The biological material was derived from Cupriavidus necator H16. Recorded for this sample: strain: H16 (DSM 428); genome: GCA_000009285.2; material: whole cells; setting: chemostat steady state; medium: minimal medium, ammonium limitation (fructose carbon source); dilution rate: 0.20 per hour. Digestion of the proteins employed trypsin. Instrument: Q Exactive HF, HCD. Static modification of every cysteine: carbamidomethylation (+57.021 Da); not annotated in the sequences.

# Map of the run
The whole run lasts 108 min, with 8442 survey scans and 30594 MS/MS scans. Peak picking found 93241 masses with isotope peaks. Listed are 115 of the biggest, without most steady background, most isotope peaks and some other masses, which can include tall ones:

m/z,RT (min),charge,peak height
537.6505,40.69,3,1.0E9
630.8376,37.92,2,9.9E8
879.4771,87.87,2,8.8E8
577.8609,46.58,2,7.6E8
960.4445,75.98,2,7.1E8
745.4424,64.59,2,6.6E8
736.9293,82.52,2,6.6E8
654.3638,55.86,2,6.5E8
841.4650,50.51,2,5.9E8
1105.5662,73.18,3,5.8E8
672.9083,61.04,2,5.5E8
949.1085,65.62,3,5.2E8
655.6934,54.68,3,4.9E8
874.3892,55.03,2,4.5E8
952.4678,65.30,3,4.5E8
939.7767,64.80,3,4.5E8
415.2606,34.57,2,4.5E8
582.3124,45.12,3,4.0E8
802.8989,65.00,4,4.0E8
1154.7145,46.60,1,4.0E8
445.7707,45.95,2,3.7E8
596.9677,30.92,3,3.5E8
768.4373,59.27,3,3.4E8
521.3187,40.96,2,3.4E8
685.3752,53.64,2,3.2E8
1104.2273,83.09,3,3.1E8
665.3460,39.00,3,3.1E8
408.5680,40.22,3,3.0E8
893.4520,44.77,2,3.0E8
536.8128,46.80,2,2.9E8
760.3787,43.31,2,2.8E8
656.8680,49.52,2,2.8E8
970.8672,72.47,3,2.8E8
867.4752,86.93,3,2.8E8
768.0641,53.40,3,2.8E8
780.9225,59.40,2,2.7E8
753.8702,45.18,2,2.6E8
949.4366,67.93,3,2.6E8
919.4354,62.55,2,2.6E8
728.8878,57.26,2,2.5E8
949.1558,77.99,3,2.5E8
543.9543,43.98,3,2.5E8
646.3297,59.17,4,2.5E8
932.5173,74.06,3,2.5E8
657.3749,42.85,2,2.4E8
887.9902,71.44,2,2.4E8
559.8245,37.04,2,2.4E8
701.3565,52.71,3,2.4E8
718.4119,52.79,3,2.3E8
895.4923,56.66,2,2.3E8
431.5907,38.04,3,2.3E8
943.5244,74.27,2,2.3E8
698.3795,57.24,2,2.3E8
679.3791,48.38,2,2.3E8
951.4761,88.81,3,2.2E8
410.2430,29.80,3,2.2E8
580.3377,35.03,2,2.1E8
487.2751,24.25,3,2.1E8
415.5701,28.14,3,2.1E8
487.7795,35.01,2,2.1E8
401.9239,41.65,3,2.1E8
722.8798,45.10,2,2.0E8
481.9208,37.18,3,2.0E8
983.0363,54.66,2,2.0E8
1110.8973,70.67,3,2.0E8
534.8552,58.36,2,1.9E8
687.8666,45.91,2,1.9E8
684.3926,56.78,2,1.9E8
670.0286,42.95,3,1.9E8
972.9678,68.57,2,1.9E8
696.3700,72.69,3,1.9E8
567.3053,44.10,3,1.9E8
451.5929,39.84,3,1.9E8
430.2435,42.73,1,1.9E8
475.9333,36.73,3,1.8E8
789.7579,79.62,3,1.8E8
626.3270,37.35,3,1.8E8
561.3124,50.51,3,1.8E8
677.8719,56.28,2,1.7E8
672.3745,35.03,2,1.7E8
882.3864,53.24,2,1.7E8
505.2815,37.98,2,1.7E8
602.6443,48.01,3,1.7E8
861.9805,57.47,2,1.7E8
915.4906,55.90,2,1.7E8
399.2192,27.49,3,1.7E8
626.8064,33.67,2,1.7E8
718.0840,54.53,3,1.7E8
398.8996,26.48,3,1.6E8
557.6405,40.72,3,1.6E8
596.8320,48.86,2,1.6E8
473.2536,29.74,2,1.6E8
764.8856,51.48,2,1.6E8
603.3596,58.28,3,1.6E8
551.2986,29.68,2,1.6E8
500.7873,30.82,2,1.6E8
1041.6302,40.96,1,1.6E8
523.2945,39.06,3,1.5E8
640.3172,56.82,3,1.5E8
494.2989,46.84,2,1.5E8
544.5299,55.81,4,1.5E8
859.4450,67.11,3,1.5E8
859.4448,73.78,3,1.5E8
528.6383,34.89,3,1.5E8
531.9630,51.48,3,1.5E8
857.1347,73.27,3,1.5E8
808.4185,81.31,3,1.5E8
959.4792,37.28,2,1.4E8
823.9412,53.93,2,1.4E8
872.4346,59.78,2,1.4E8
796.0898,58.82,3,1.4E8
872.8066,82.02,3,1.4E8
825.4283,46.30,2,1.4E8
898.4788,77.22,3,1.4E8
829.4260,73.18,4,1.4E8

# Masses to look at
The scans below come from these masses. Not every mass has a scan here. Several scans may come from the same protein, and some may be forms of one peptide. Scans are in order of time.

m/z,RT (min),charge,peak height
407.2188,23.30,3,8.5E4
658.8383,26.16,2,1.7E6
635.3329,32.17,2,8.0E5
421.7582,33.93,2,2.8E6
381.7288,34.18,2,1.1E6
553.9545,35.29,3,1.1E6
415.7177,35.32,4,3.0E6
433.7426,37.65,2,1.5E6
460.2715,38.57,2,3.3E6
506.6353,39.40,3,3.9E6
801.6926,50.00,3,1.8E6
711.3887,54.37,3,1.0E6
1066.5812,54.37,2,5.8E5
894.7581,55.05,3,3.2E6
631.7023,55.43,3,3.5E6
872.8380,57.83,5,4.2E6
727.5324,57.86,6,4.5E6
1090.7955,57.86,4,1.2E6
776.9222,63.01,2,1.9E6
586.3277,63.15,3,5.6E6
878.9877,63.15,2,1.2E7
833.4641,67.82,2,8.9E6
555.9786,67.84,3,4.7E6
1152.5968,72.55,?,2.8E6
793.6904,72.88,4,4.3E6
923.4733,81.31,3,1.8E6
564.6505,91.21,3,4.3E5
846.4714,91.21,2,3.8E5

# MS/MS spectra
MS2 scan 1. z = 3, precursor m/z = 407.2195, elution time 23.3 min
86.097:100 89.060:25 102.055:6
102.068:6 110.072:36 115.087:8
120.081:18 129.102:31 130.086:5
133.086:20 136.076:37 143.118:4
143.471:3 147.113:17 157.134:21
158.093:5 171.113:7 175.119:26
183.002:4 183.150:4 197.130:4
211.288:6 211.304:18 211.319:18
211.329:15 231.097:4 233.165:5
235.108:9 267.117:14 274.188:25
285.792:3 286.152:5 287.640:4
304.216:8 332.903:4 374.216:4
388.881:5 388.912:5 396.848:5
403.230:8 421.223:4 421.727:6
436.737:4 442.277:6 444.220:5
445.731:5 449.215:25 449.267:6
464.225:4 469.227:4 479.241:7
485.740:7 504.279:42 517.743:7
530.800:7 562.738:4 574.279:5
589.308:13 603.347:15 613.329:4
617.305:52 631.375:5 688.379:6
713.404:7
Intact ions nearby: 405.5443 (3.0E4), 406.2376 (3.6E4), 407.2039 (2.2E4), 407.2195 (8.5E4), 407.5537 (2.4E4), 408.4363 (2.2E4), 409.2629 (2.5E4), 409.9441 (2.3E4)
Fragment annotation:
* 102.055 = a1+
* 136.076 = Imm-Y
* 158.093 = y1-NH3+
* 175.119 = y1+
* 274.188 = y2+
* 286.152 = b2+
* 403.230 = y3+
* 421.223 = a3+
* 449.215 = b3+
* 504.279 = y4+
* 589.308 = a5+
* 603.347 = y5+
* 617.305 = b5+
Rank 1: ERYPAVTEVR (confidence 99%)
From: Phosphoribosyltransferase (H16_A2353, Q0K973)

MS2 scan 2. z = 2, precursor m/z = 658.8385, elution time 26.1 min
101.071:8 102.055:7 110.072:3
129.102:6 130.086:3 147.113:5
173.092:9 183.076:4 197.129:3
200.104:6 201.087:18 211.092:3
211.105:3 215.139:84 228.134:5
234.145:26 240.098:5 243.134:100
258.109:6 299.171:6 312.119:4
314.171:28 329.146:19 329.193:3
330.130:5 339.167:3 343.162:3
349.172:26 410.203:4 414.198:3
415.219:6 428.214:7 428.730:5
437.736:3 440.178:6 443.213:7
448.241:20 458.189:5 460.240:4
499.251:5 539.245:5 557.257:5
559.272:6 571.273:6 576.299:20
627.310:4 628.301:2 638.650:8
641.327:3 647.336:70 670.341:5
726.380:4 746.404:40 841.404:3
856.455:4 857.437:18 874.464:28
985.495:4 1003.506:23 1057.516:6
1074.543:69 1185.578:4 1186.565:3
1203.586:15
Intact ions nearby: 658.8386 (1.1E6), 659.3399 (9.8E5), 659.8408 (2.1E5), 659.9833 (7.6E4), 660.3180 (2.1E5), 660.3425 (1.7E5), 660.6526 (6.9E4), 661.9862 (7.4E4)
Fragment annotation:
* 101.071 = Imm-Q
* 102.055 = Imm-E
* 129.102 = y1-H2O+
* 130.086 = y1-NH3+
* 147.113 = y1+
* 173.092 = EA-CO internal
* 183.076 = EA-H2O internal
* 200.104 = AQ internal
* 201.087 = EA internal
* 215.139 = a2+
* 228.134 = QV internal
* 234.145 = y2+
* 240.098 = EQ-H2O internal
* 243.134 = b2+
* 258.109 = EQ internal
* 299.171 = QVA internal
* 312.119 = EAE-H2O internal
* 314.171 = b3+
* 329.146 = AEQ internal
* 330.130 = EAE internal
* 343.162 = QVD internal
* 349.172 = y3+
* 414.198 = AQVD internal
* 415.219 = a4+
* 428.214 = AEQV internal
* 428.730 = y8-H2O++
* 437.736 = y8++
* 443.213 = b4+
* 448.241 = y4+
* 458.189 = EAEQ internal
* 559.272 = y5-NH3+
* 571.273 = b5+
* 576.299 = y5+
* 647.336 = y6+
* 670.341 = b6+
* 746.404 = y7+
* 856.455 = y8-H2O+
* 857.437 = y8-NH3+
* 874.464 = y8+
* 985.495 = y9-H2O+
* 1003.506 = y9+
* 1057.516 = y10-NH3+
* 1074.543 = y10+
* 1185.578 = y11-H2O+
* 1186.565 = y11-NH3+
* 1203.586 = y11+
Rank 1: IEAEQVAQVDSK (confidence 99%)
From: Glutaminase-asparaginase (Amidohydrolase) (H16_A2280, Q0K9E4)

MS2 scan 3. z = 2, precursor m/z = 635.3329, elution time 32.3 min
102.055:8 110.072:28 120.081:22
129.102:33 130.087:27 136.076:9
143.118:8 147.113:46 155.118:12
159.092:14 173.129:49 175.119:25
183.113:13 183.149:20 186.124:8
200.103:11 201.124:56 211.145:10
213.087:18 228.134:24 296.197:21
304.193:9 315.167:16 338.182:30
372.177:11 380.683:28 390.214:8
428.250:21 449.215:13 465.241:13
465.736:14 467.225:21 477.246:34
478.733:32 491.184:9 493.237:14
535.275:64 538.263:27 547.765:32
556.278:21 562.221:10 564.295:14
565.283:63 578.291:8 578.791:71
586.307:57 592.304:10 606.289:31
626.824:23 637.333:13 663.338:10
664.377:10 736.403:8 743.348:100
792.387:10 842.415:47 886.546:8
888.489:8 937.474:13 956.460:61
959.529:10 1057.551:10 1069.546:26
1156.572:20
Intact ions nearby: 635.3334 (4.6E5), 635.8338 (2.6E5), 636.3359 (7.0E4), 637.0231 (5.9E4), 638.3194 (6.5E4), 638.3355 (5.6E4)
Fragment annotation:
* 102.055 = Imm-E
* 110.072 = Imm-H
* 129.102 = y1-H2O+
* 130.087 = y1-NH3+
* 147.113 = y1+
* 159.092 = Imm-W
* 173.129 = a2+
* 183.113 = b2-H2O+
* 201.124 = b2+
* 228.134 = LN internal
* 296.197 = b3-H2O+
* 315.167 = SLN internal
* 372.177 = y6++
* 390.214 = y3+
* 428.250 = b4+
* 477.246 = y4+
* 478.733 = y8++
* 535.275 = y9++
* 578.791 = y10++
* 606.289 = y5+
* 626.824 = prec-NH3++
* 664.377 = b6+
* 743.348 = y6+
* 842.415 = y7+
* 937.474 = b9+
* 956.460 = y8+
* 1069.546 = y9+
* 1156.572 = y10+
Rank 1: LSLNVHESGWK (confidence 99%)
From: Phosphoribosyltransferase (H16_A2353, Q0K973)

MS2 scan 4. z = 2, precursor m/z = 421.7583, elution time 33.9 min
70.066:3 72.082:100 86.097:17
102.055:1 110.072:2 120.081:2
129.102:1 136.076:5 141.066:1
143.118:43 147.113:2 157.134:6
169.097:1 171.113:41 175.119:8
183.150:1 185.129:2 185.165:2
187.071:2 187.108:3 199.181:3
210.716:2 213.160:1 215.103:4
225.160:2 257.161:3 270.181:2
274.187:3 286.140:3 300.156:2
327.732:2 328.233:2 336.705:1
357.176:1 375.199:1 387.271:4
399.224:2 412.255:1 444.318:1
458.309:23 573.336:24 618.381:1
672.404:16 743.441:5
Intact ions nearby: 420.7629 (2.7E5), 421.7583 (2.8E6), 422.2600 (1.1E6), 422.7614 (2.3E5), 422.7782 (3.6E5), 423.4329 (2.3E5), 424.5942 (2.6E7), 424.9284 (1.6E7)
Fragment annotation:
* 72.082 = Imm-V
* 86.097 = Imm-L/I
* 143.118 = a2+
* 157.134 = AL-CO internal
* 171.113 = b2+
* 175.119 = y1+
* 185.129 = AL internal
* 185.165 = LV-CO internal
* 187.071 = DA internal
* 187.108 = VD-CO internal
* 213.160 = LV internal
* 215.103 = VD internal
* 257.161 = y2-NH3+
* 270.181 = b3+
* 274.187 = y2+
* 286.140 = AVD internal
* 300.156 = DAL internal
* 336.705 = y6++
* 357.176 = AVDA internal
* 387.271 = y3+
* 399.224 = VDAL internal
* 458.309 = y4+
* 573.336 = y5+
* 672.404 = y6+
* 743.441 = y7+
Rank 1: VAVDALVR (confidence 99%)
From: Glutaminase-asparaginase (Amidohydrolase) (H16_A2280, Q0K9E4)

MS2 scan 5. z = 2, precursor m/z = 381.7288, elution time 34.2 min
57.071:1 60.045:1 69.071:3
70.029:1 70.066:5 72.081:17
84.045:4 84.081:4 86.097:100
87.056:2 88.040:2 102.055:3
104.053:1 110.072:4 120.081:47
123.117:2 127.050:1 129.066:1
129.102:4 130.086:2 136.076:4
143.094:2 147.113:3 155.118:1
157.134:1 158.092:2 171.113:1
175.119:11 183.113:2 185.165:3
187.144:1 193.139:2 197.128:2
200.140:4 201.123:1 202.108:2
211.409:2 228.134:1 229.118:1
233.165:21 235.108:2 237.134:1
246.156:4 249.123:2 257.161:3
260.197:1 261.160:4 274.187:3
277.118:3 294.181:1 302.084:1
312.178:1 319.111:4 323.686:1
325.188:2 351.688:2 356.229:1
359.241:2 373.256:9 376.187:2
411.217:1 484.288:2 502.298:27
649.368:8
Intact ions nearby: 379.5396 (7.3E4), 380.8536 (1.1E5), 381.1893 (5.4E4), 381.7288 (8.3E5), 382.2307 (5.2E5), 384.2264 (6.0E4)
Fragment annotation: no assignments
Rank 1: unidentified

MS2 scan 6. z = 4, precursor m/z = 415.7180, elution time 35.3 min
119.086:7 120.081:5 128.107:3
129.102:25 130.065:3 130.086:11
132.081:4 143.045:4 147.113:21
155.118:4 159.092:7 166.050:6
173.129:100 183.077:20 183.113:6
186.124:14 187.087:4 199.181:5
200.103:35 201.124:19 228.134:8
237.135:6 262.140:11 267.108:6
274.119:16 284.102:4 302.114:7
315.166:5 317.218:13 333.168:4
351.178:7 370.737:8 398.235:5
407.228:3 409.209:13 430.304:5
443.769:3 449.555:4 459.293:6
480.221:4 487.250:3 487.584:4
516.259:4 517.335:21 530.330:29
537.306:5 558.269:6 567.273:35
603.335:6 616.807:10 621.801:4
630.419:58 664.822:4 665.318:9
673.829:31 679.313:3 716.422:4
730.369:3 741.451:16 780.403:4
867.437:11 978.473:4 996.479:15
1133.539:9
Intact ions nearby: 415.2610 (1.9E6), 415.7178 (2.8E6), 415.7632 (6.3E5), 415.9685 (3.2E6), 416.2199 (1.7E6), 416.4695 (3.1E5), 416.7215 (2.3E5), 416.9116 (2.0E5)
Compared with scan 3, this peptide measures about 390.19 Da heavier. The peaks in common include that scan's b2+ and y1+. Shifted by that mass, divided by the ion's charge: scan 3's y3+ to 780.403 (y6+ here), y4+ to 867.437 (y7+ here), y5+ to 996.479 (y8+ here), y6+ to 1133.539 (y9+ here), y6++ to 567.273 (y9++ here).
Fragment annotation:
* 120.081 = Imm-F
* 129.102 = y1-H2O+
* 130.086 = y1-NH3+
* 147.113 = y1+
* 159.092 = Imm-W
* 173.129 = a2+
* 183.113 = b2-H2O+
* 201.124 = b2+
* 228.134 = LN internal
* 237.135 = VH internal
* 262.140 = y2+
* 267.108 = HE internal
* 315.166 = SLN internal
* 351.178 = NVH internal
* 409.209 = y3+
* 449.555 = y11+++
* 480.221 = NVHE internal
* 487.250 = y12+++
* 487.584 = y12+++ M+1
* 516.259 = y13+++
* 537.306 = y4+
* 558.269 = y9-H2O++
* 567.273 = y9++
* 616.807 = y10++
* 664.822 = y11-H2O++
* 665.318 = y11-NH3++
* 673.829 = y11++
* 730.369 = y12++
* 780.403 = y6+
* 867.437 = y7+
* 978.473 = y8-H2O+
* 996.479 = y8+
* 1133.539 = y9+
Rank 1: LSLNVHESGWKFDK (confidence 99%)
From: Phosphoribosyltransferase (H16_A2353, Q0K973)
Likely also present: AQLSIGLK, 2+, precursor 415.26. Ions: b2+ 200.103, y3+ 317.218, y4+ 430.304, y5+ 517.335, y6+ 630.419

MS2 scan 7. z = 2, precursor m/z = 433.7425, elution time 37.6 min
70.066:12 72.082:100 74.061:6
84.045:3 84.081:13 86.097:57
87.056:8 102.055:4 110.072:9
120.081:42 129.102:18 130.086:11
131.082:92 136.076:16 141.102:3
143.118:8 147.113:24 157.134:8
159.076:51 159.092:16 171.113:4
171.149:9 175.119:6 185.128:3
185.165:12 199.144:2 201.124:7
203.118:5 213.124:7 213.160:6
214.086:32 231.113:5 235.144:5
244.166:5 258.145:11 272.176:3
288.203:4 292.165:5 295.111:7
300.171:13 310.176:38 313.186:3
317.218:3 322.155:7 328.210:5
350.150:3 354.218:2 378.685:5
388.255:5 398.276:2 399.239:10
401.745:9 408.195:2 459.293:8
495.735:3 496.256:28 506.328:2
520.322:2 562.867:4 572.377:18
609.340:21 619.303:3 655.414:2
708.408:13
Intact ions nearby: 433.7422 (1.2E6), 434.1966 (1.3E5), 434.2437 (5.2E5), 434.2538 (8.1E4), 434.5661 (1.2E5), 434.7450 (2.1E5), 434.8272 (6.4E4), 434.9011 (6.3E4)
Fragment annotation:
* 72.082 = Imm-V
* 84.081 = Imm-K-NH3
* 86.097 = Imm-L/I
* 129.102 = y1-H2O+
* 130.086 = y1-NH3+
* 131.082 = a2+
* 136.076 = Imm-Y
* 143.118 = AV-CO internal
* 147.113 = y1+
* 159.076 = b2+
* 159.092 = Imm-W
* 171.113 = AV internal
* 185.165 = VL-CO internal
* 213.160 = VL internal
* 258.145 = b3+
* 272.176 = LW-CO internal
* 292.165 = y2-H2O+
* 300.171 = LW internal
* 310.176 = y2+
* 322.155 = WY-CO internal
* 350.150 = WY internal
* 399.239 = VLW internal
* 496.256 = y3+
* 609.340 = y4+
* 708.408 = y5+
Rank 1: SAVLWYK (confidence 99%)
From: Phosphoribosyltransferase (H16_A2353, Q0K973)

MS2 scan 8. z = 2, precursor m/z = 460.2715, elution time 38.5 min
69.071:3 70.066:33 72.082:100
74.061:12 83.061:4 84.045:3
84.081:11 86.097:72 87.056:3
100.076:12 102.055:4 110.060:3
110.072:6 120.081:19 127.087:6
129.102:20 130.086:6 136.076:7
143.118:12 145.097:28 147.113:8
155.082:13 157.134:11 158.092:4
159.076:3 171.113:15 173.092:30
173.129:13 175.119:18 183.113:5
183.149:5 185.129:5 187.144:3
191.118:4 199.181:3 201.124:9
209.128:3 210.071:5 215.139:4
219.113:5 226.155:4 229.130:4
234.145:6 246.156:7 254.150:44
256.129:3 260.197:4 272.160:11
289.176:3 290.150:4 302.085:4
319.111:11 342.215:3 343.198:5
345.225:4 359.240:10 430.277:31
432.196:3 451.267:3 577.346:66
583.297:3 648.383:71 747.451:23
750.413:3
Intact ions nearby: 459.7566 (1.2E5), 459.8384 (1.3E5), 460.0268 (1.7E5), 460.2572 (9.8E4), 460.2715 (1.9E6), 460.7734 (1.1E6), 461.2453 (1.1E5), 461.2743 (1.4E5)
Fragment annotation:
* 72.082 = Imm-V
* 74.061 = Imm-T
* 86.097 = Imm-L/I
* 120.081 = Imm-F
* 143.118 = VA-CO internal
* 145.097 = a2+
* 155.082 = b2-H2O+
* 157.134 = AL-CO internal
* 158.092 = y1-NH3+
* 171.113 = VA internal
* 173.092 = b2+
* 173.129 = TV-CO internal
* 175.119 = y1+
* 183.113 = TV-H2O internal
* 185.129 = AL internal
* 191.118 = AF-CO internal
* 201.124 = TV internal
* 219.113 = AF internal
* 229.130 = y2-NH3+
* 246.156 = y2+
* 254.150 = b3-H2O+
* 272.160 = b3+
* 289.176 = y5++
* 290.150 = AFA internal
* 342.215 = y3-NH3+
* 343.198 = b4+
* 359.240 = y3+
* 430.277 = y4+
* 451.267 = prec-H2O++
* 577.346 = y5+
* 648.383 = y6+
* 747.451 = y7+
Rank 1: ATVAFALAR (confidence 99%)
From: Aspartate racemase (racX, Q0JYH1)

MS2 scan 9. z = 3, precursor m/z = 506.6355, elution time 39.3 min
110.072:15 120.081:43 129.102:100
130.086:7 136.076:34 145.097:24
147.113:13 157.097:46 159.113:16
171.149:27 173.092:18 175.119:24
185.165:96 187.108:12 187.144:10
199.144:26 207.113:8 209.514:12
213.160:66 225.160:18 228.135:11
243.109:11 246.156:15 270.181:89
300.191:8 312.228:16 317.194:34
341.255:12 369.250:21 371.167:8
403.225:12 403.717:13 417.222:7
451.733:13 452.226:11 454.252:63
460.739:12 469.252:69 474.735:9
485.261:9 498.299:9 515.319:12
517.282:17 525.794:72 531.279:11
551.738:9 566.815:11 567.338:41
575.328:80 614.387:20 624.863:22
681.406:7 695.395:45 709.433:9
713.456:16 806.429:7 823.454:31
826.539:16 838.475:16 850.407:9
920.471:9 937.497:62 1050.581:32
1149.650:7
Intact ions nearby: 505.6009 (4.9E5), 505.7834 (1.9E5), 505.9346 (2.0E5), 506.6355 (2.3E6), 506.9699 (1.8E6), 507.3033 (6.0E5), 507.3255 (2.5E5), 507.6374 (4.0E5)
Fragment annotation:
* 110.072 = Imm-H
* 129.102 = a2+
* 157.097 = b2+
* 171.149 = VV-CO internal
* 175.119 = y1+
* 185.165 = VL-CO internal
* 199.144 = VV internal
* 213.160 = VL internal
* 228.135 = LN internal
* 243.109 = NQ internal
* 246.156 = y2+
* 270.181 = b3+
* 312.228 = VLV internal
* 317.194 = y3+
* 341.255 = a4+
* 369.250 = b4+
* 371.167 = NQQ internal
* 403.717 = y7-NH3++
* 454.252 = y4+
* 460.739 = y8-NH3++
* 469.252 = y8++
* 517.282 = y9-NH3++
* 525.794 = y9++
* 566.815 = y10-NH3++
* 567.338 = y5+
* 575.328 = y10++
* 624.863 = y11++
* 681.406 = y12++
* 695.395 = y6+
* 806.429 = y7-NH3+
* 823.454 = y7+
* 920.471 = y8-NH3+
* 937.497 = y8+
* 1050.581 = y9+
* 1149.650 = y10+
Rank 1: GVLVVLNQQIHAAR (confidence 99%)
From: Glutaminase-asparaginase (Amidohydrolase) (H16_A2280, Q0K9E4)

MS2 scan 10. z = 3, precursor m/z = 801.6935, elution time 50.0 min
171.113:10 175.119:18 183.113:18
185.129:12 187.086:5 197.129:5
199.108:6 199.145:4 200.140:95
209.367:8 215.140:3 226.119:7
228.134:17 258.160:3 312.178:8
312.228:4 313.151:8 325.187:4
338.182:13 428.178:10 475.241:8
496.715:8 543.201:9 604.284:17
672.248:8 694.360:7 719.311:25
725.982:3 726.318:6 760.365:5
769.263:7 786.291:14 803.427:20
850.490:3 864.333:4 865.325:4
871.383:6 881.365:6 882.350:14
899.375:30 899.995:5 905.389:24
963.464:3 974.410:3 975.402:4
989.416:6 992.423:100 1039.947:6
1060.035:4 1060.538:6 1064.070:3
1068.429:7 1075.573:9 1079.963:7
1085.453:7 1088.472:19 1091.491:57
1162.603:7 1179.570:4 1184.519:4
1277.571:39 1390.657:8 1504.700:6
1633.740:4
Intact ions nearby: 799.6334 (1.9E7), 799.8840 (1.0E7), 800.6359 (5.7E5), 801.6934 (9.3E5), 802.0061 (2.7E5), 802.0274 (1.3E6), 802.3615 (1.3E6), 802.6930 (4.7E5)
Fragment annotation:
* 171.113 = PT-CO internal
* 175.119 = y1+
* 199.108 = PT internal
* 200.140 = a2+
* 228.134 = b2+
* 312.178 = y2+
* 313.151 = PTN internal
* 325.187 = b3+
* 428.178 = PTND internal
* 475.241 = y3+
* 496.715 = y7++
* 543.201 = PTNDD internal
* 604.284 = y4+
* 672.248 = PTNDDE internal
* 719.311 = y5+
* 725.982 = y17+++
* 726.318 = y17+++ M+1
* 871.383 = a8+
* 881.365 = b8-H2O+
* 882.350 = b8-NH3+
* 899.375 = b8+
* 905.389 = y6+
* 974.410 = y7-H2O+
* 975.402 = y7-NH3+
* 989.416 = y15++
* 992.423 = y7+
* 1039.947 = y16++
* 1079.963 = y17-NH3++
* 1088.472 = y17++
* 1091.491 = y8+
* 1277.571 = y9+
* 1390.657 = y10+
* 1504.700 = y11+
* 1633.740 = y12+
Rank 1: NLPTNDDENLWVSWDEYHR (confidence 99%)
From: Phosphoribosyltransferase (H16_A2353, Q0K973)

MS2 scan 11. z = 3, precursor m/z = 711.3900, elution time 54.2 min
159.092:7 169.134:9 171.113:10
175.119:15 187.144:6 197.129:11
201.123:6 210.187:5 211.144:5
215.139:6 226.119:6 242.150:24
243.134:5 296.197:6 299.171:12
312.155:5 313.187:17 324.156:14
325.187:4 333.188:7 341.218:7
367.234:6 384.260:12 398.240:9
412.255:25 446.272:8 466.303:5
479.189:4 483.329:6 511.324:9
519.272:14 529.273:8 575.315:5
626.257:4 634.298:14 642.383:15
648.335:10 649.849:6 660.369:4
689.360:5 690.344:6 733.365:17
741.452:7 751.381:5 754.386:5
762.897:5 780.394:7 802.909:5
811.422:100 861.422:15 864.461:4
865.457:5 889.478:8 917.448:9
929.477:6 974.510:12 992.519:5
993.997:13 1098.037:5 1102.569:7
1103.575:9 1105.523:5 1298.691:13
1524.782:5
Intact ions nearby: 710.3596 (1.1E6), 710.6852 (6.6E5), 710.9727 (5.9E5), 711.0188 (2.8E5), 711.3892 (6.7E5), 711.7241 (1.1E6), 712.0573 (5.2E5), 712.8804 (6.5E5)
Fragment annotation:
* 169.134 = VP-CO internal
* 171.113 = b2+
* 175.119 = y1+
* 197.129 = VP internal
* 242.150 = b3+
* 296.197 = VVP internal
* 313.187 = b4+
* 324.156 = PPE internal
* 325.187 = PVQ internal
* 341.218 = VQL internal
* 367.234 = AVVP internal
* 384.260 = a5+
* 412.255 = b5+
* 483.329 = a6+
* 511.324 = b6+
* 519.272 = y4+
* 634.298 = y5+
* 648.335 = PPEPVQ internal
* 649.849 = y11++
* 733.365 = y6+
* 754.386 = y13-NH3++
* 762.897 = y13++
* 802.909 = y14-NH3++
* 811.422 = y14++
* 861.422 = y7+
* 974.510 = y8+
* 1102.569 = y9+
* 1103.575 = y9+ M+1
* 1298.691 = y11+
* 1524.782 = y13+
Rank 1: GIAAVVPPEPVQLQVDACIR (confidence 99%)
From: Aspartate racemase (racX, Q0JYH1)
Likely also present: SEM[+15.9949]CLILESLGIPVEVHHHEVAGQGQNEIGTR, 5+, precursor 711.95. Ions: y3+ 333.188, y4+ 446.272, y5+ 575.315, y6+ 689.360

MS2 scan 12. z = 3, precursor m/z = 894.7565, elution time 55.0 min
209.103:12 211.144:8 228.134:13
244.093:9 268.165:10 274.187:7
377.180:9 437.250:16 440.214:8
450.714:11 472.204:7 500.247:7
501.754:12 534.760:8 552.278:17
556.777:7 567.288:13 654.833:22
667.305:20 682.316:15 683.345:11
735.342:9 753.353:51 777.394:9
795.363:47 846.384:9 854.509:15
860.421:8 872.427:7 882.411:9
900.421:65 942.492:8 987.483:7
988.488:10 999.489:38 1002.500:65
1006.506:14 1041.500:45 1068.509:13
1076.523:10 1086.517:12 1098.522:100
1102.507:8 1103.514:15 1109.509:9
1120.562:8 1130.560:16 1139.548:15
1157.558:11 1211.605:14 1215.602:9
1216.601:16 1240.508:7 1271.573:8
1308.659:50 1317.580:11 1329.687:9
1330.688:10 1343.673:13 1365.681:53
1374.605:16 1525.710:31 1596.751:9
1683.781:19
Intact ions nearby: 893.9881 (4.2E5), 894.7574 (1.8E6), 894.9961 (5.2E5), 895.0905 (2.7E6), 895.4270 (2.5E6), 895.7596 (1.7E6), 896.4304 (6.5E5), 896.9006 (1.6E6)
Fragment annotation:
* 209.103 = b2+
* 211.144 = PL internal
* 228.134 = VQ internal
* 244.093 = QD internal
* 268.165 = GPL internal
* 274.187 = y2+
* 377.180 = b8++
* 437.250 = y3+
* 450.714 = b9++
* 500.247 = b10++
* 534.760 = b11-H2O++
* 552.278 = y4+
* 567.288 = b6+
* 654.833 = y11++
* 667.305 = y5+
* 682.316 = b7+
* 683.345 = y12++
* 735.342 = b8-H2O+
* 753.353 = b8+
* 795.363 = y6+
* 872.427 = a9+
* 882.411 = b9-H2O+
* 900.421 = b9+
* 999.489 = b10+
* 1041.500 = y8+
* 1068.509 = b11-H2O+
* 1086.517 = b11+
* 1098.522 = y9+
* 1139.548 = b12-H2O+
* 1157.558 = b12+
* 1211.605 = y10+
* 1308.659 = y11+
* 1317.580 = b13+
* 1365.681 = y12+
* 1374.605 = b14+
* 1525.710 = y13+
* 1596.751 = y14+
* 1683.781 = y15+
Rank 1: AHTSAVDAFVSACGPLGFVQDDYVR (confidence 99%)
From: Glutaminase-asparaginase (Amidohydrolase) (H16_A2280, Q0K9E4)

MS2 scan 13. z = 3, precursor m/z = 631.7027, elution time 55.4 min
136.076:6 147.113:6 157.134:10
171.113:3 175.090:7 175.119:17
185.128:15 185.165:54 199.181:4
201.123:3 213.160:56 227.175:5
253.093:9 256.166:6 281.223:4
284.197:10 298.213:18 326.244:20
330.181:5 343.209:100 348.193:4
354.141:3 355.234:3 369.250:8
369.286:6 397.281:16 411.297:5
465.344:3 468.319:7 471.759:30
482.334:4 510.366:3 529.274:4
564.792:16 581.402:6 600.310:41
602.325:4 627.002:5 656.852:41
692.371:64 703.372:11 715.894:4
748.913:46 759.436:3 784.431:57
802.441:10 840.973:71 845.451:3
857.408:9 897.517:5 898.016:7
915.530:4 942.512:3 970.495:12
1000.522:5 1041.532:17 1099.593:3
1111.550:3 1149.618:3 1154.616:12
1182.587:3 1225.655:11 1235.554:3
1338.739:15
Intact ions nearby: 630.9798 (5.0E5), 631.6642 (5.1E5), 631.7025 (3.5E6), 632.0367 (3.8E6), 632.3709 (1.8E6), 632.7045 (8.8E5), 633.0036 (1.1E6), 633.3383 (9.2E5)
Fragment annotation:
* 157.134 = LA-CO internal
* 171.113 = GL internal
* 175.119 = y1+
* 185.128 = LA internal
* 185.165 = a2+
* 199.181 = LL-CO internal
* 213.160 = b2+
* 227.175 = LL internal
* 256.166 = ALA internal
* 298.213 = LLA internal
* 326.244 = b3+
* 343.209 = y3+
* 369.250 = LALA internal
* 369.286 = a4+
* 397.281 = b4+
* 411.297 = LLAL internal
* 471.759 = y9++
* 510.366 = b5+
* 529.274 = y10++
* 564.792 = y11++
* 581.402 = b6+
* 600.310 = y12++
* 656.852 = y13++
* 692.371 = y14++
* 748.913 = y15++
* 784.431 = y16++
* 840.973 = y17++
* 897.517 = y18++
* 898.016 = y18++ M+1
* 942.512 = y9+
* 1111.550 = y11-NH3+
* 1182.587 = y12-NH3+
Rank 1: VLLALALAADSGLARDPAR (confidence 99%)
From: Glutaminase-asparaginase (Amidohydrolase) (H16_A2280, Q0K9E4)

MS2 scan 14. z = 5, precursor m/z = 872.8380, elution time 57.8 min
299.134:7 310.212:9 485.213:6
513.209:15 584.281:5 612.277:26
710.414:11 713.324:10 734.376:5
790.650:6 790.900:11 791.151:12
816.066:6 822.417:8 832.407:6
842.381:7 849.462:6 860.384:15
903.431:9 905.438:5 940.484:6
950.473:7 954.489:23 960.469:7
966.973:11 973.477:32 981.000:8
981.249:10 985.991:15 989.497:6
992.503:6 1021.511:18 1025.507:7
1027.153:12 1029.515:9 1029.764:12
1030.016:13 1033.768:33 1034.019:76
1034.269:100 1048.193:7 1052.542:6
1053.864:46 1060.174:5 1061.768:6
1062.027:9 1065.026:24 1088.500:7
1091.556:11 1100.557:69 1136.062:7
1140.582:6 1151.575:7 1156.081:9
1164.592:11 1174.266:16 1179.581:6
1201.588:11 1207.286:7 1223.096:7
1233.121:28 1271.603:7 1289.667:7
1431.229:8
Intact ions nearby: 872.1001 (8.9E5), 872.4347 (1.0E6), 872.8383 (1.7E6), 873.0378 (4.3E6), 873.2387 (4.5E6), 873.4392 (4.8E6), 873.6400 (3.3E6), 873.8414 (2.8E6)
Fragment annotation:
* 299.134 = PSN internal
* 485.213 = SNPW internal
* 513.209 = PDYH internal
* 612.277 = PDYHV internal
* 710.414 = y12++
* 713.324 = PDYHVT internal
* 822.417 = y20+++
* 849.462 = y14++
* 954.489 = y23+++
* 992.503 = y24+++
* 1021.511 = y25+++
* 1053.864 = y26+++
* 1088.500 = b9+
* 1091.556 = y27+++
* 1100.557 = y18++
* 1140.582 = y28+++
* 1156.081 = y19-NH3++
* 1164.592 = y19++
* 1174.266 = y29+++
* 1201.588 = b10+
* 1207.286 = y30+++
* 1233.121 = y20++
* 1289.667 = y21++
* 1431.229 = y23++
Rank 1: VEPDYHVTFLPSNPWIHQPFEEYDTLRPHNLAAWLK (confidence 90%)
From: Phosphoribosyltransferase (H16_A2353, Q0K973)

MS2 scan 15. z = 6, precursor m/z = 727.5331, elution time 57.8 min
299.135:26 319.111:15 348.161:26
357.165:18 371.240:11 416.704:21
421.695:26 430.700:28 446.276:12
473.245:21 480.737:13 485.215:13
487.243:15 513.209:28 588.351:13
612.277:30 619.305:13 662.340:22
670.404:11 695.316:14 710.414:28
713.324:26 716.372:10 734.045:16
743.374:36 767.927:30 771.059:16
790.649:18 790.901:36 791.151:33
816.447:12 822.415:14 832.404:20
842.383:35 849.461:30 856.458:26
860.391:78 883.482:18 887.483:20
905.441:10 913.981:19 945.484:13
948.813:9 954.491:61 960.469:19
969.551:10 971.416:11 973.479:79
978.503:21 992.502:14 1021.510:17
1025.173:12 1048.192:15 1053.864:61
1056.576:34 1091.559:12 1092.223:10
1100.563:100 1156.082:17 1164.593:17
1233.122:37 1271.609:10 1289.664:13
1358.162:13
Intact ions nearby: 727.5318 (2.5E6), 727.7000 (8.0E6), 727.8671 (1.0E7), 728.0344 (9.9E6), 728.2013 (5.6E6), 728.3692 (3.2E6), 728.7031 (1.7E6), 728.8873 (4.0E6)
Same neutral mass as scan 14, in a different charge state and at about the same time. Recurring here: scan 14's y20++, y20+++, y21++, y23+++, y24+++, y25+++, y26+++ and y27+++.
Fragment annotation:
* 299.135 = PSN internal
* 371.240 = TLR internal
* 446.276 = y3+
* 485.215 = SNPW internal
* 513.209 = PDYH internal
* 588.351 = y5+
* 612.277 = PDYHV internal
* 662.340 = PWIHQ internal
* 710.414 = y12++
* 713.324 = PDYHVT internal
* 734.045 = y18+++
* 767.927 = y13++
* 822.415 = y20+++
* 849.461 = y14++
* 913.981 = y15++
* 954.491 = y23+++
* 978.503 = y16++
* 992.502 = y24+++
* 1021.510 = y25+++
* 1053.864 = y26+++
* 1091.559 = y27+++
* 1100.563 = y18++
* 1156.082 = y19-NH3++
* 1164.593 = y19++
* 1233.122 = y20++
* 1289.664 = y21++
Rank 1: VEPDYHVTFLPSNPWIHQPFEEYDTLRPHNLAAWLK (confidence 90%)
From: Phosphoribosyltransferase (H16_A2353, Q0K973)

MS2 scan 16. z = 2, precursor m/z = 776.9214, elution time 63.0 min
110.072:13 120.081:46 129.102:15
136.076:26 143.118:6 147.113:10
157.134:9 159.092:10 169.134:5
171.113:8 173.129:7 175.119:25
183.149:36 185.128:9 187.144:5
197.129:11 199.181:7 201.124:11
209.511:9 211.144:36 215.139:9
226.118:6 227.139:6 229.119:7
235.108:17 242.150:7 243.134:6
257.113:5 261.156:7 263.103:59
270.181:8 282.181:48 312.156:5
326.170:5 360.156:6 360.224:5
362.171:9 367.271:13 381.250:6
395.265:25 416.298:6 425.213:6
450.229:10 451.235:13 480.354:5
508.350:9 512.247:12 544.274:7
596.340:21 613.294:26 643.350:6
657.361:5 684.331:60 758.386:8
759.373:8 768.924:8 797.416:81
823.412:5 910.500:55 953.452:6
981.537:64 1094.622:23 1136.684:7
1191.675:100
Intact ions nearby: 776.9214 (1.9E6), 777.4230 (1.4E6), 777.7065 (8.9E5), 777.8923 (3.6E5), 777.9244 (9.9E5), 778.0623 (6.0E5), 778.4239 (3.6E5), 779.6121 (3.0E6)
Fragment annotation:
* 120.081 = Imm-F
* 136.076 = Imm-Y
* 157.134 = LA-CO internal
* 169.134 = VP-CO internal
* 175.119 = y1+
* 183.149 = PL-CO internal
* 185.128 = LA internal
* 197.129 = VP internal
* 211.144 = PL internal
* 235.108 = a2+
* 263.103 = b2+
* 282.181 = PLA internal
* 312.156 = DVP internal
* 362.171 = b3+
* 381.250 = VPLA internal
* 395.265 = PLAI internal
* 425.213 = y3+
* 508.350 = PLAIL internal
* 512.247 = y4+
* 596.340 = y11++
* 613.294 = y5+
* 643.350 = b6+
* 684.331 = y6+
* 797.416 = y7+
* 910.500 = y8+
* 981.537 = y9+
* 1094.622 = y10+
* 1191.675 = y11+
Rank 1: FDVPLAILATSSYR (confidence 99%)
From: Phosphoribosyltransferase (H16_A2353, Q0K973)

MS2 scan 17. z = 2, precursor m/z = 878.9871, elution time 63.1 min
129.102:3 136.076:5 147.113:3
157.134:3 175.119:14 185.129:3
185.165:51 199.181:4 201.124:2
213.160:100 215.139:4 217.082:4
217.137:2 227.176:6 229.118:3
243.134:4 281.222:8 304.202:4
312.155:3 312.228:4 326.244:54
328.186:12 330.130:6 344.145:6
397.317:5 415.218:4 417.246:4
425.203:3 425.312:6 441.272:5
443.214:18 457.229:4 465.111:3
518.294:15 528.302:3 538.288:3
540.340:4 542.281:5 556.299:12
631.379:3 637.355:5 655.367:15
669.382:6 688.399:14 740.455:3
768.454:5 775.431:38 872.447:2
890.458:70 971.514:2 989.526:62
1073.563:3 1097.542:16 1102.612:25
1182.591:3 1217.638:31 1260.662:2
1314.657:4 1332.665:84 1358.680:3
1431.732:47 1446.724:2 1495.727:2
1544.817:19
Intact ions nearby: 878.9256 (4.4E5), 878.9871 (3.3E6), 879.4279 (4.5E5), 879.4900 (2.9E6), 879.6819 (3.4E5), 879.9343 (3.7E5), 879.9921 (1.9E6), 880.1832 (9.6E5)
Fragment annotation:
* 175.119 = y1+
* 185.165 = a2+
* 199.181 = LL-CO internal
* 201.124 = DL-CO internal
* 213.160 = b2+
* 215.139 = IT internal
* 227.176 = LL internal
* 229.118 = DL internal
* 243.134 = LE internal
* 326.244 = b3+
* 328.186 = LVD internal
* 330.130 = VDD internal
* 344.145 = DDL internal
* 397.317 = a4+
* 415.218 = LVDS internal
* 417.246 = y3+
* 425.312 = b4+
* 441.272 = LLVD internal
* 443.214 = LVDD internal
* 518.294 = y4+
* 540.340 = b5+
* 631.379 = y5+
* 637.355 = b6-H2O+
* 655.367 = b6+
* 688.399 = y6+
* 740.455 = a7+
* 768.454 = b7+
* 775.431 = y7+
* 872.447 = y8-H2O+
* 890.458 = y8+
* 971.514 = y9-H2O+
* 989.526 = y9+
* 1102.612 = y10+
* 1217.638 = y11+
* 1314.657 = y12-H2O+
* 1332.665 = y12+
* 1431.732 = y13+
* 1544.817 = y14+
Rank 1: VLLVDDLVDSGITLER (confidence 99%)
From: Phosphoribosyltransferase (H16_A2353, Q0K973)

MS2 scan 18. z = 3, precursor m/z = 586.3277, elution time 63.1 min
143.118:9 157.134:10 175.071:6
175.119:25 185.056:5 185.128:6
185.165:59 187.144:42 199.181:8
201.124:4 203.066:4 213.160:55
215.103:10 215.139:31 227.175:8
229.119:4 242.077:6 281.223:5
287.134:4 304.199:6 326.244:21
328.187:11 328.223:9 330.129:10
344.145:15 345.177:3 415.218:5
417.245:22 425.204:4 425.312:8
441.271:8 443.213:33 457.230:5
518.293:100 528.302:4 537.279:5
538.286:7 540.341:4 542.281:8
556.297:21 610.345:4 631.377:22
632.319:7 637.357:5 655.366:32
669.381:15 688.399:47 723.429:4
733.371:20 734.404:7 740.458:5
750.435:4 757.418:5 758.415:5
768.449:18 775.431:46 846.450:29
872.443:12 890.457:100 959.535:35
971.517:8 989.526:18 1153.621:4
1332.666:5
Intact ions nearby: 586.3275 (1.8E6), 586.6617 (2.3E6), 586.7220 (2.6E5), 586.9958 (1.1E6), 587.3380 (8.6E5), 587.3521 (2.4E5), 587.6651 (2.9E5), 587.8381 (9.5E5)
Same neutral mass as scan 17, in a different charge state and at about the same time. Shared peaks include that scan's y3+, y4+, y5+, y6+, y7+, y8+, y9+ and y12+.
Fragment annotation:
* 175.071 = DS-CO internal
* 175.119 = y1+
* 185.056 = DS-H2O internal
* 185.165 = a2+
* 187.144 = IT-CO internal
* 199.181 = LL-CO internal
* 201.124 = DL-CO internal
* 203.066 = DS internal
* 213.160 = b2+
* 215.103 = VD internal
* 215.139 = IT internal
* 227.175 = LL internal
* 229.119 = DL internal
* 287.134 = y2-NH3+
* 326.244 = b3+
* 328.187 = LVD internal
* 328.223 = ITL internal
* 330.129 = VDD internal
* 344.145 = DDL internal
* 415.218 = LVDS internal
* 417.245 = y3+
* 425.312 = b4+
* 441.271 = LLVD internal
* 443.213 = LVDD internal
* 518.293 = y4+
* 540.341 = b5+
* 631.377 = y5+
* 637.357 = b6-H2O+
* 655.366 = b6+
* 688.399 = y6+
* 740.458 = a7+
* 750.435 = b7-H2O+
* 757.418 = y7-H2O+
* 768.449 = b7+
* 775.431 = y7+
* 872.443 = y8-H2O+
* 890.457 = y8+
* 971.517 = y9-H2O+
* 989.526 = y9+
* 1332.666 = y12+
Rank 1: VLLVDDLVDSGITLER (confidence 99%)
From: Phosphoribosyltransferase (H16_A2353, Q0K973)

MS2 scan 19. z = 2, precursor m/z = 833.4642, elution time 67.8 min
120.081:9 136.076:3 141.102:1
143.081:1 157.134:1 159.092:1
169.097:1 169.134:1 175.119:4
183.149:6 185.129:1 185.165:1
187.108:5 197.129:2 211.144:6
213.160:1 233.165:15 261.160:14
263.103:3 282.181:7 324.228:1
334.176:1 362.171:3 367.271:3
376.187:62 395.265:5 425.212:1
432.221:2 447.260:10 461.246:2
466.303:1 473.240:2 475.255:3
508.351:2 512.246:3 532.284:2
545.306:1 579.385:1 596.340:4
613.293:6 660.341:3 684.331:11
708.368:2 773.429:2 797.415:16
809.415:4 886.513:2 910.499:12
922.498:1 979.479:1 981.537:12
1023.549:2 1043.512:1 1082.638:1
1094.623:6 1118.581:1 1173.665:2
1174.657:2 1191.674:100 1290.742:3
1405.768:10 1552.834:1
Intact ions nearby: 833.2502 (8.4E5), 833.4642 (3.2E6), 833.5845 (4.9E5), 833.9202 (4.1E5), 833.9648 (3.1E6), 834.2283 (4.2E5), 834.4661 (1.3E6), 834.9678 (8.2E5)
Relative to scan 16, this peptide measures about 113.09 Da heavier. Recurring here: that scan's y5+, y6+, y7+, y8+, y9+, y10+, y11+ and y11++. Moved by the same mass: that scan's b2+ to 376.187 (b3+ here), b3+ to 475.255 (b4+ here).
Fragment annotation:
* 120.081 = Imm-F
* 136.076 = Imm-Y
* 157.134 = LA-CO internal
* 169.134 = VP-CO internal
* 175.119 = y1+
* 183.149 = PL-CO internal
* 185.129 = LA internal
* 197.129 = VP internal
* 211.144 = PL internal
* 233.165 = a2+
* 261.160 = b2+
* 263.103 = FD internal
* 282.181 = PLA internal
* 362.171 = FDV internal
* 376.187 = b3+
* 395.265 = PLAI internal
* 425.212 = y3+
* 447.260 = a4+
* 475.255 = b4+
* 508.351 = PLAIL internal
* 512.246 = y4+
* 579.385 = PLAILA internal
* 596.340 = y11++
* 613.293 = y5+
* 684.331 = y6+
* 797.415 = y7+
* 910.499 = y8+
* 981.537 = y9+
* 1094.623 = y10+
* 1173.665 = y11-H2O+
* 1174.657 = y11-NH3+
* 1191.674 = y11+
* 1290.742 = y12+
* 1405.768 = y13+
* 1552.834 = y14+
Rank 1: IFDVPLAILATSSYR (confidence 99%)
From: Phosphoribosyltransferase (H16_A2353, Q0K973)

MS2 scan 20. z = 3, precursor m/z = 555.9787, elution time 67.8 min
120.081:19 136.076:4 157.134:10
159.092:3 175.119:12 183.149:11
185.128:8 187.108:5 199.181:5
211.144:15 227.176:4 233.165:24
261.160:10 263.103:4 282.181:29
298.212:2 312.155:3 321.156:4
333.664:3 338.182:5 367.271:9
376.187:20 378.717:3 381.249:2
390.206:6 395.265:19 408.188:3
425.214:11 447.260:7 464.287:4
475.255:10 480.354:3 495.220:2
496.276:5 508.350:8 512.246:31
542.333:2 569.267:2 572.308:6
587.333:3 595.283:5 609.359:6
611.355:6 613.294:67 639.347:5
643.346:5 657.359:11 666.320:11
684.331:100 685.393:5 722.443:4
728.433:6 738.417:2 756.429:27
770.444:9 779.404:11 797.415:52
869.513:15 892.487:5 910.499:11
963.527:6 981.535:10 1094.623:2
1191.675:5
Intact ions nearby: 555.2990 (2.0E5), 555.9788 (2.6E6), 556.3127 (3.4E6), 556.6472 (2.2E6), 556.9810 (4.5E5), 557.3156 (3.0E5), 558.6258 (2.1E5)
Same neutral mass as scan 19, in a different charge state and at about the same time. The peaks in common include that scan's y4+, y5+, y6+, y7+, y8+, y9+, y10+ and y11+.
Fragment annotation:
* 120.081 = Imm-F
* 136.076 = Imm-Y
* 157.134 = LA-CO internal
* 175.119 = y1+
* 183.149 = PL-CO internal
* 185.128 = LA internal
* 199.181 = IL-CO internal
* 211.144 = PL internal
* 227.176 = IL internal
* 233.165 = a2+
* 261.160 = b2+
* 263.103 = FD internal
* 282.181 = PLA internal
* 298.212 = LAI internal
* 312.155 = DVP internal
* 321.156 = y2-NH3+
* 333.664 = y6-H2O++
* 338.182 = y2+
* 376.187 = b3+
* 381.249 = VPLA internal
* 390.206 = y7-H2O++
* 395.265 = PLAI internal
* 408.188 = y3-NH3+
* 425.214 = y3+
* 447.260 = a4+
* 475.255 = b4+
* 495.220 = y4-NH3+
* 508.350 = PLAIL internal
* 512.246 = y4+
* 572.308 = b5+
* 587.333 = y11-H2O++
* 595.283 = y5-H2O+
* 613.294 = y5+
* 666.320 = y6-H2O+
* 684.331 = y6+
* 685.393 = b6+
* 728.433 = a7+
* 738.417 = b7-H2O+
* 756.429 = b7+
* 779.404 = y7-H2O+
* 797.415 = y7+
* 869.513 = b8+
* 892.487 = y8-H2O+
* 910.499 = y8+
* 963.527 = y9-H2O+
* 981.535 = y9+
* 1094.623 = y10+
* 1191.675 = y11+
Rank 1: IFDVPLAILATSSYR (confidence 99%)
From: Phosphoribosyltransferase (H16_A2353, Q0K973)

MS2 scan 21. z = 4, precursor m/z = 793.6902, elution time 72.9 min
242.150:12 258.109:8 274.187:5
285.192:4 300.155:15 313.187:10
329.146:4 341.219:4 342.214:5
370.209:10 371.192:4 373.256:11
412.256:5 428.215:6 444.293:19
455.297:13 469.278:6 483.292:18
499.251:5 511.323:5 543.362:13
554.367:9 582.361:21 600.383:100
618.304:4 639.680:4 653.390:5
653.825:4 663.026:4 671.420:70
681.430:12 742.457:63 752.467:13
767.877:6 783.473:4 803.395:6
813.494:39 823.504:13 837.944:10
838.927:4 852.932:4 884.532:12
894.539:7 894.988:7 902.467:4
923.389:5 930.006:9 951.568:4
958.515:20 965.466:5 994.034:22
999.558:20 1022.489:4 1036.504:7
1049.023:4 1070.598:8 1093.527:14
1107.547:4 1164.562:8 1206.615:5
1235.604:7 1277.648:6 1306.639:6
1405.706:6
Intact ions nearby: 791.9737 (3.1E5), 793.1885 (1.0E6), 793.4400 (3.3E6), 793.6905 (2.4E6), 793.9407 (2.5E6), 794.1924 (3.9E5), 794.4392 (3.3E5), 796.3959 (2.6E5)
Fragment annotation:
* 242.150 = b3+
* 258.109 = ADA internal
* 274.187 = y2+
* 285.192 = a4+
* 300.155 = LAD internal
* 313.187 = b4+
* 329.146 = ADAA internal
* 341.219 = AGLV internal
* 342.214 = a5+
* 370.209 = b5+
* 371.192 = ALAD internal
* 373.256 = y3+
* 444.293 = y4+
* 455.297 = a6+
* 483.292 = b6+
* 543.362 = y5+
* 554.367 = a7+
* 582.361 = b7+
* 600.383 = y6+
* 671.420 = y7+
* 681.430 = b8+
* 742.457 = y8+
* 752.467 = b9+
* 813.494 = y9+
* 823.504 = b10+
* 837.944 = b19++
* 884.532 = y10+
* 894.539 = b11+
* 930.006 = b21++
* 951.568 = b12+
* 958.515 = b22++
* 994.034 = b23++
* 999.558 = y11+
* 1070.598 = y12+
Rank 1: AGIAGLVVAAAGN[+0.9840]GSVHEVLAGALADAAAAGVAVVR selected as M+2 (confidence 90%)
From: Glutaminase-asparaginase (Amidohydrolase) (H16_A2280, Q0K9E4)

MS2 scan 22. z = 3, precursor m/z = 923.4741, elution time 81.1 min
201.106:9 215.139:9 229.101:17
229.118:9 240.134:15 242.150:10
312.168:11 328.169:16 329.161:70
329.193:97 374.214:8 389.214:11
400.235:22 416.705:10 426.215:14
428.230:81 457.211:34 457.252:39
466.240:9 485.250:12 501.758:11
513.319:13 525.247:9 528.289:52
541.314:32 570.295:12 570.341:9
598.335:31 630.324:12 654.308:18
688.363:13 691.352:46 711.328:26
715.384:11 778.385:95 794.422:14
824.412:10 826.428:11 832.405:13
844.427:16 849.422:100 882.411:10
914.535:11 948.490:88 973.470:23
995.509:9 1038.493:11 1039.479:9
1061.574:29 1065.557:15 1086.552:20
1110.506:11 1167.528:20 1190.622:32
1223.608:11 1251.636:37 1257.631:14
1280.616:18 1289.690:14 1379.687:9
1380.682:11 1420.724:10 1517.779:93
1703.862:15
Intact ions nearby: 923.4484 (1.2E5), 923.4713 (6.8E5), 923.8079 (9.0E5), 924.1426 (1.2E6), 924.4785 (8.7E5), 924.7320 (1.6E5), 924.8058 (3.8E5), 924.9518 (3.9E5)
Fragment annotation:
* 201.106 = PM-CO internal
* 229.101 = PM internal
* 229.118 = VE internal
* 240.134 = PAA internal
* 312.168 = y3-NH3+
* 328.169 = PMV internal
* 329.161 = b3+
* 329.193 = y3+
* 400.235 = a4+
* 416.705 = y8-NH3++
* 426.215 = PAAW internal
* 428.230 = b4+
* 457.211 = PMVE internal
* 457.252 = y4+
* 466.240 = y9-NH3++
* 513.319 = a5+
* 528.289 = y5+
* 541.314 = b5+
* 570.295 = PMVEI internal
* 570.341 = a6+
* 598.335 = b6+
* 654.308 = PMPAAW internal
* 691.352 = y6+
* 778.385 = y7+
* 826.428 = b8+
* 849.422 = y8+
* 948.490 = y9+
* 1061.574 = y10+
* 1065.557 = b11+
* 1190.622 = y11+
* 1251.636 = b12+
* 1289.690 = y12+
* 1420.724 = y13+
* 1517.779 = y14+
* 1703.862 = y15+
Rank 1: AAWVIGPMPAAWPMVEIVASYAQPGR (confidence 99%)
From: Glutaminase-asparaginase (Amidohydrolase) (H16_A2280, Q0K9E4)

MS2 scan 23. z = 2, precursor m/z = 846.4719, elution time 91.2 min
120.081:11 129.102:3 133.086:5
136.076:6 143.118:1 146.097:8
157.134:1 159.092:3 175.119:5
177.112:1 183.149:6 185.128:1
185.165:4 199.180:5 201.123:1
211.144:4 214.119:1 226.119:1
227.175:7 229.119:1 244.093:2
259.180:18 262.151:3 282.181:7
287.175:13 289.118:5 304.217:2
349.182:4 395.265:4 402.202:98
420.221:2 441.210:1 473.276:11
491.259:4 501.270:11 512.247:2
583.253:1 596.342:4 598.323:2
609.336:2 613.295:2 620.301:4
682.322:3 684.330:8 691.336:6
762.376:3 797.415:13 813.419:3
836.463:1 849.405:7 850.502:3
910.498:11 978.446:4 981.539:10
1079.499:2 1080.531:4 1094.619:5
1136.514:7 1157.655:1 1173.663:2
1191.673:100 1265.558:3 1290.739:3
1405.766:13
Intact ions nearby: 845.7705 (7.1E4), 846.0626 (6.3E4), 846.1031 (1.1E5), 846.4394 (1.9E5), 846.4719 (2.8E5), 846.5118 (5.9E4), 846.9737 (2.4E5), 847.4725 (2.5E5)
Relative to scan 20, this peptide measures about 26.01 Da heavier. Recurring here: that scan's y4+, y5+, y6+, y7+, y8+, y9+, y10+ and y11+. Shifted by that mass: that scan's b2+ to 287.175, b3+ to 402.202, b4+ to 501.270, b5+ to 598.323.
Fragment annotation:
* 120.081 = Imm-F
* 136.076 = Imm-Y
* 157.134 = LA-CO internal
* 175.119 = y1+
* 183.149 = PL-CO internal
* 185.128 = LA internal
* 199.180 = IL-CO internal
* 211.144 = PL internal
* 227.175 = IL internal
* 259.180 = a2+
* 282.181 = PLA internal
* 287.175 = b2+
* 395.265 = PLAI internal
* 402.202 = b3+
* 473.276 = a4+
* 501.270 = b4+
* 512.247 = y4+
* 596.342 = y11++
* 598.323 = b5+
* 613.295 = y5+
* 684.330 = y6+
* 797.415 = y7+
* 910.498 = y8+
* 981.539 = y9+
* 1094.619 = y10+
* 1173.663 = y11-H2O+
* 1191.673 = y11+
* 1290.739 = y12+
* 1405.766 = y13+
Rank 1: [+26.0157]-IFDVPLAILATSSYR (confidence 85%)
From: Phosphoribosyltransferase (H16_A2353, Q0K973)

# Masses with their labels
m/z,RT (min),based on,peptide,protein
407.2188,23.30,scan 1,ERYPAVTEVR,Phosphoribosyltransferase (Q0K973)
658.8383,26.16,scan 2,IEAEQVAQVDSK,Glutaminase-asparaginase (Amidohydrolase) (Q0K9E4)
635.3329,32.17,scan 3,LSLNVHESGWK,Phosphoribosyltransferase (Q0K973)
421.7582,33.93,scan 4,VAVDALVR,Glutaminase-asparaginase (Amidohydrolase) (Q0K9E4)
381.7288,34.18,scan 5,unknown,-
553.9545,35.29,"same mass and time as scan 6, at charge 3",LSLNVHESGWKFDK,Phosphoribosyltransferase (Q0K973)
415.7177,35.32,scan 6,LSLNVHESGWKFDK,Phosphoribosyltransferase (Q0K973)
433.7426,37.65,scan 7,SAVLWYK,Phosphoribosyltransferase (Q0K973)
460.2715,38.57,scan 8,ATVAFALAR,racX
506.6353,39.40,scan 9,GVLVVLNQQIHAAR,Glutaminase-asparaginase (Amidohydrolase) (Q0K9E4)
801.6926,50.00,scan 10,NLPTNDDENLWVSWDEYHR,Phosphoribosyltransferase (Q0K973)
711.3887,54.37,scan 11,GIAAVVPPEPVQLQVDACIR,racX
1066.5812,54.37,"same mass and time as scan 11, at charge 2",GIAAVVPPEPVQLQVDACIR,racX
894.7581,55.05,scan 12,AHTSAVDAFVSACGPLGFVQDDYVR,Glutaminase-asparaginase (Amidohydrolase) (Q0K9E4)
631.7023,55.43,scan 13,VLLALALAADSGLARDPAR,Glutaminase-asparaginase (Amidohydrolase) (Q0K9E4)
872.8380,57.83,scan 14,VEPDYHVTFLPSNPWIHQPFEEYDTLRPHNLAAWLK,Phosphoribosyltransferase (Q0K973)
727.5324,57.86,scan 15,VEPDYHVTFLPSNPWIHQPFEEYDTLRPHNLAAWLK,Phosphoribosyltransferase (Q0K973)
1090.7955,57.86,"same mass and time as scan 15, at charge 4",VEPDYHVTFLPSNPWIHQPFEEYDTLRPHNLAAWLK,Phosphoribosyltransferase (Q0K973)
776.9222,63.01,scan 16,FDVPLAILATSSYR,Phosphoribosyltransferase (Q0K973)
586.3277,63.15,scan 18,VLLVDDLVDSGITLER,Phosphoribosyltransferase (Q0K973)
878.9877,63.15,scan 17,VLLVDDLVDSGITLER,Phosphoribosyltransferase (Q0K973)
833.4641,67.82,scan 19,IFDVPLAILATSSYR,Phosphoribosyltransferase (Q0K973)
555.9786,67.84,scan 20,IFDVPLAILATSSYR,Phosphoribosyltransferase (Q0K973)
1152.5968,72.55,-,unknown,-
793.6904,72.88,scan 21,AGIAGLVVAAAGN[+0.9840]GSVHEVLAGALADAAAAGVAVVR selected as M+2,Glutaminase-asparaginase (Amidohydrolase) (Q0K9E4)
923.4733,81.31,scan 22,AAWVIGPMPAAWPMVEIVASYAQPGR,Glutaminase-asparaginase (Amidohydrolase) (Q0K9E4)
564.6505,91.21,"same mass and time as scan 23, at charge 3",[+26.0157]-IFDVPLAILATSSYR,Phosphoribosyltransferase (Q0K973)
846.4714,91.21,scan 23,[+26.0157]-IFDVPLAILATSSYR,Phosphoribosyltransferase (Q0K973)

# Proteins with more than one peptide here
- Scans 1, 3, 6, 7, 10, 14, 15, 16, 17, 18, 19, 20 and 23: 9 peptides of Phosphoribosyltransferase (H16_A2353, Q0K973). These scans cover residues 2-20, 25-38, 56-70, 97-112, 119-135 and 140-175 of its 188 residues.
- Scans 2, 4, 9, 12, 13, 21 and 22: 7 peptides of Glutaminase-asparaginase (Amidohydrolase) (H16_A2280, Q0K9E4). These scans cover residues 84-95, 183-196, 201-225, 232-301 and 336-354 of its 362 residues.
- Scans 8 and 11: 2 peptides of Aspartate racemase (racX, Q0JYH1). These scans cover residues 147-166 and 226-234 of its 240 residues.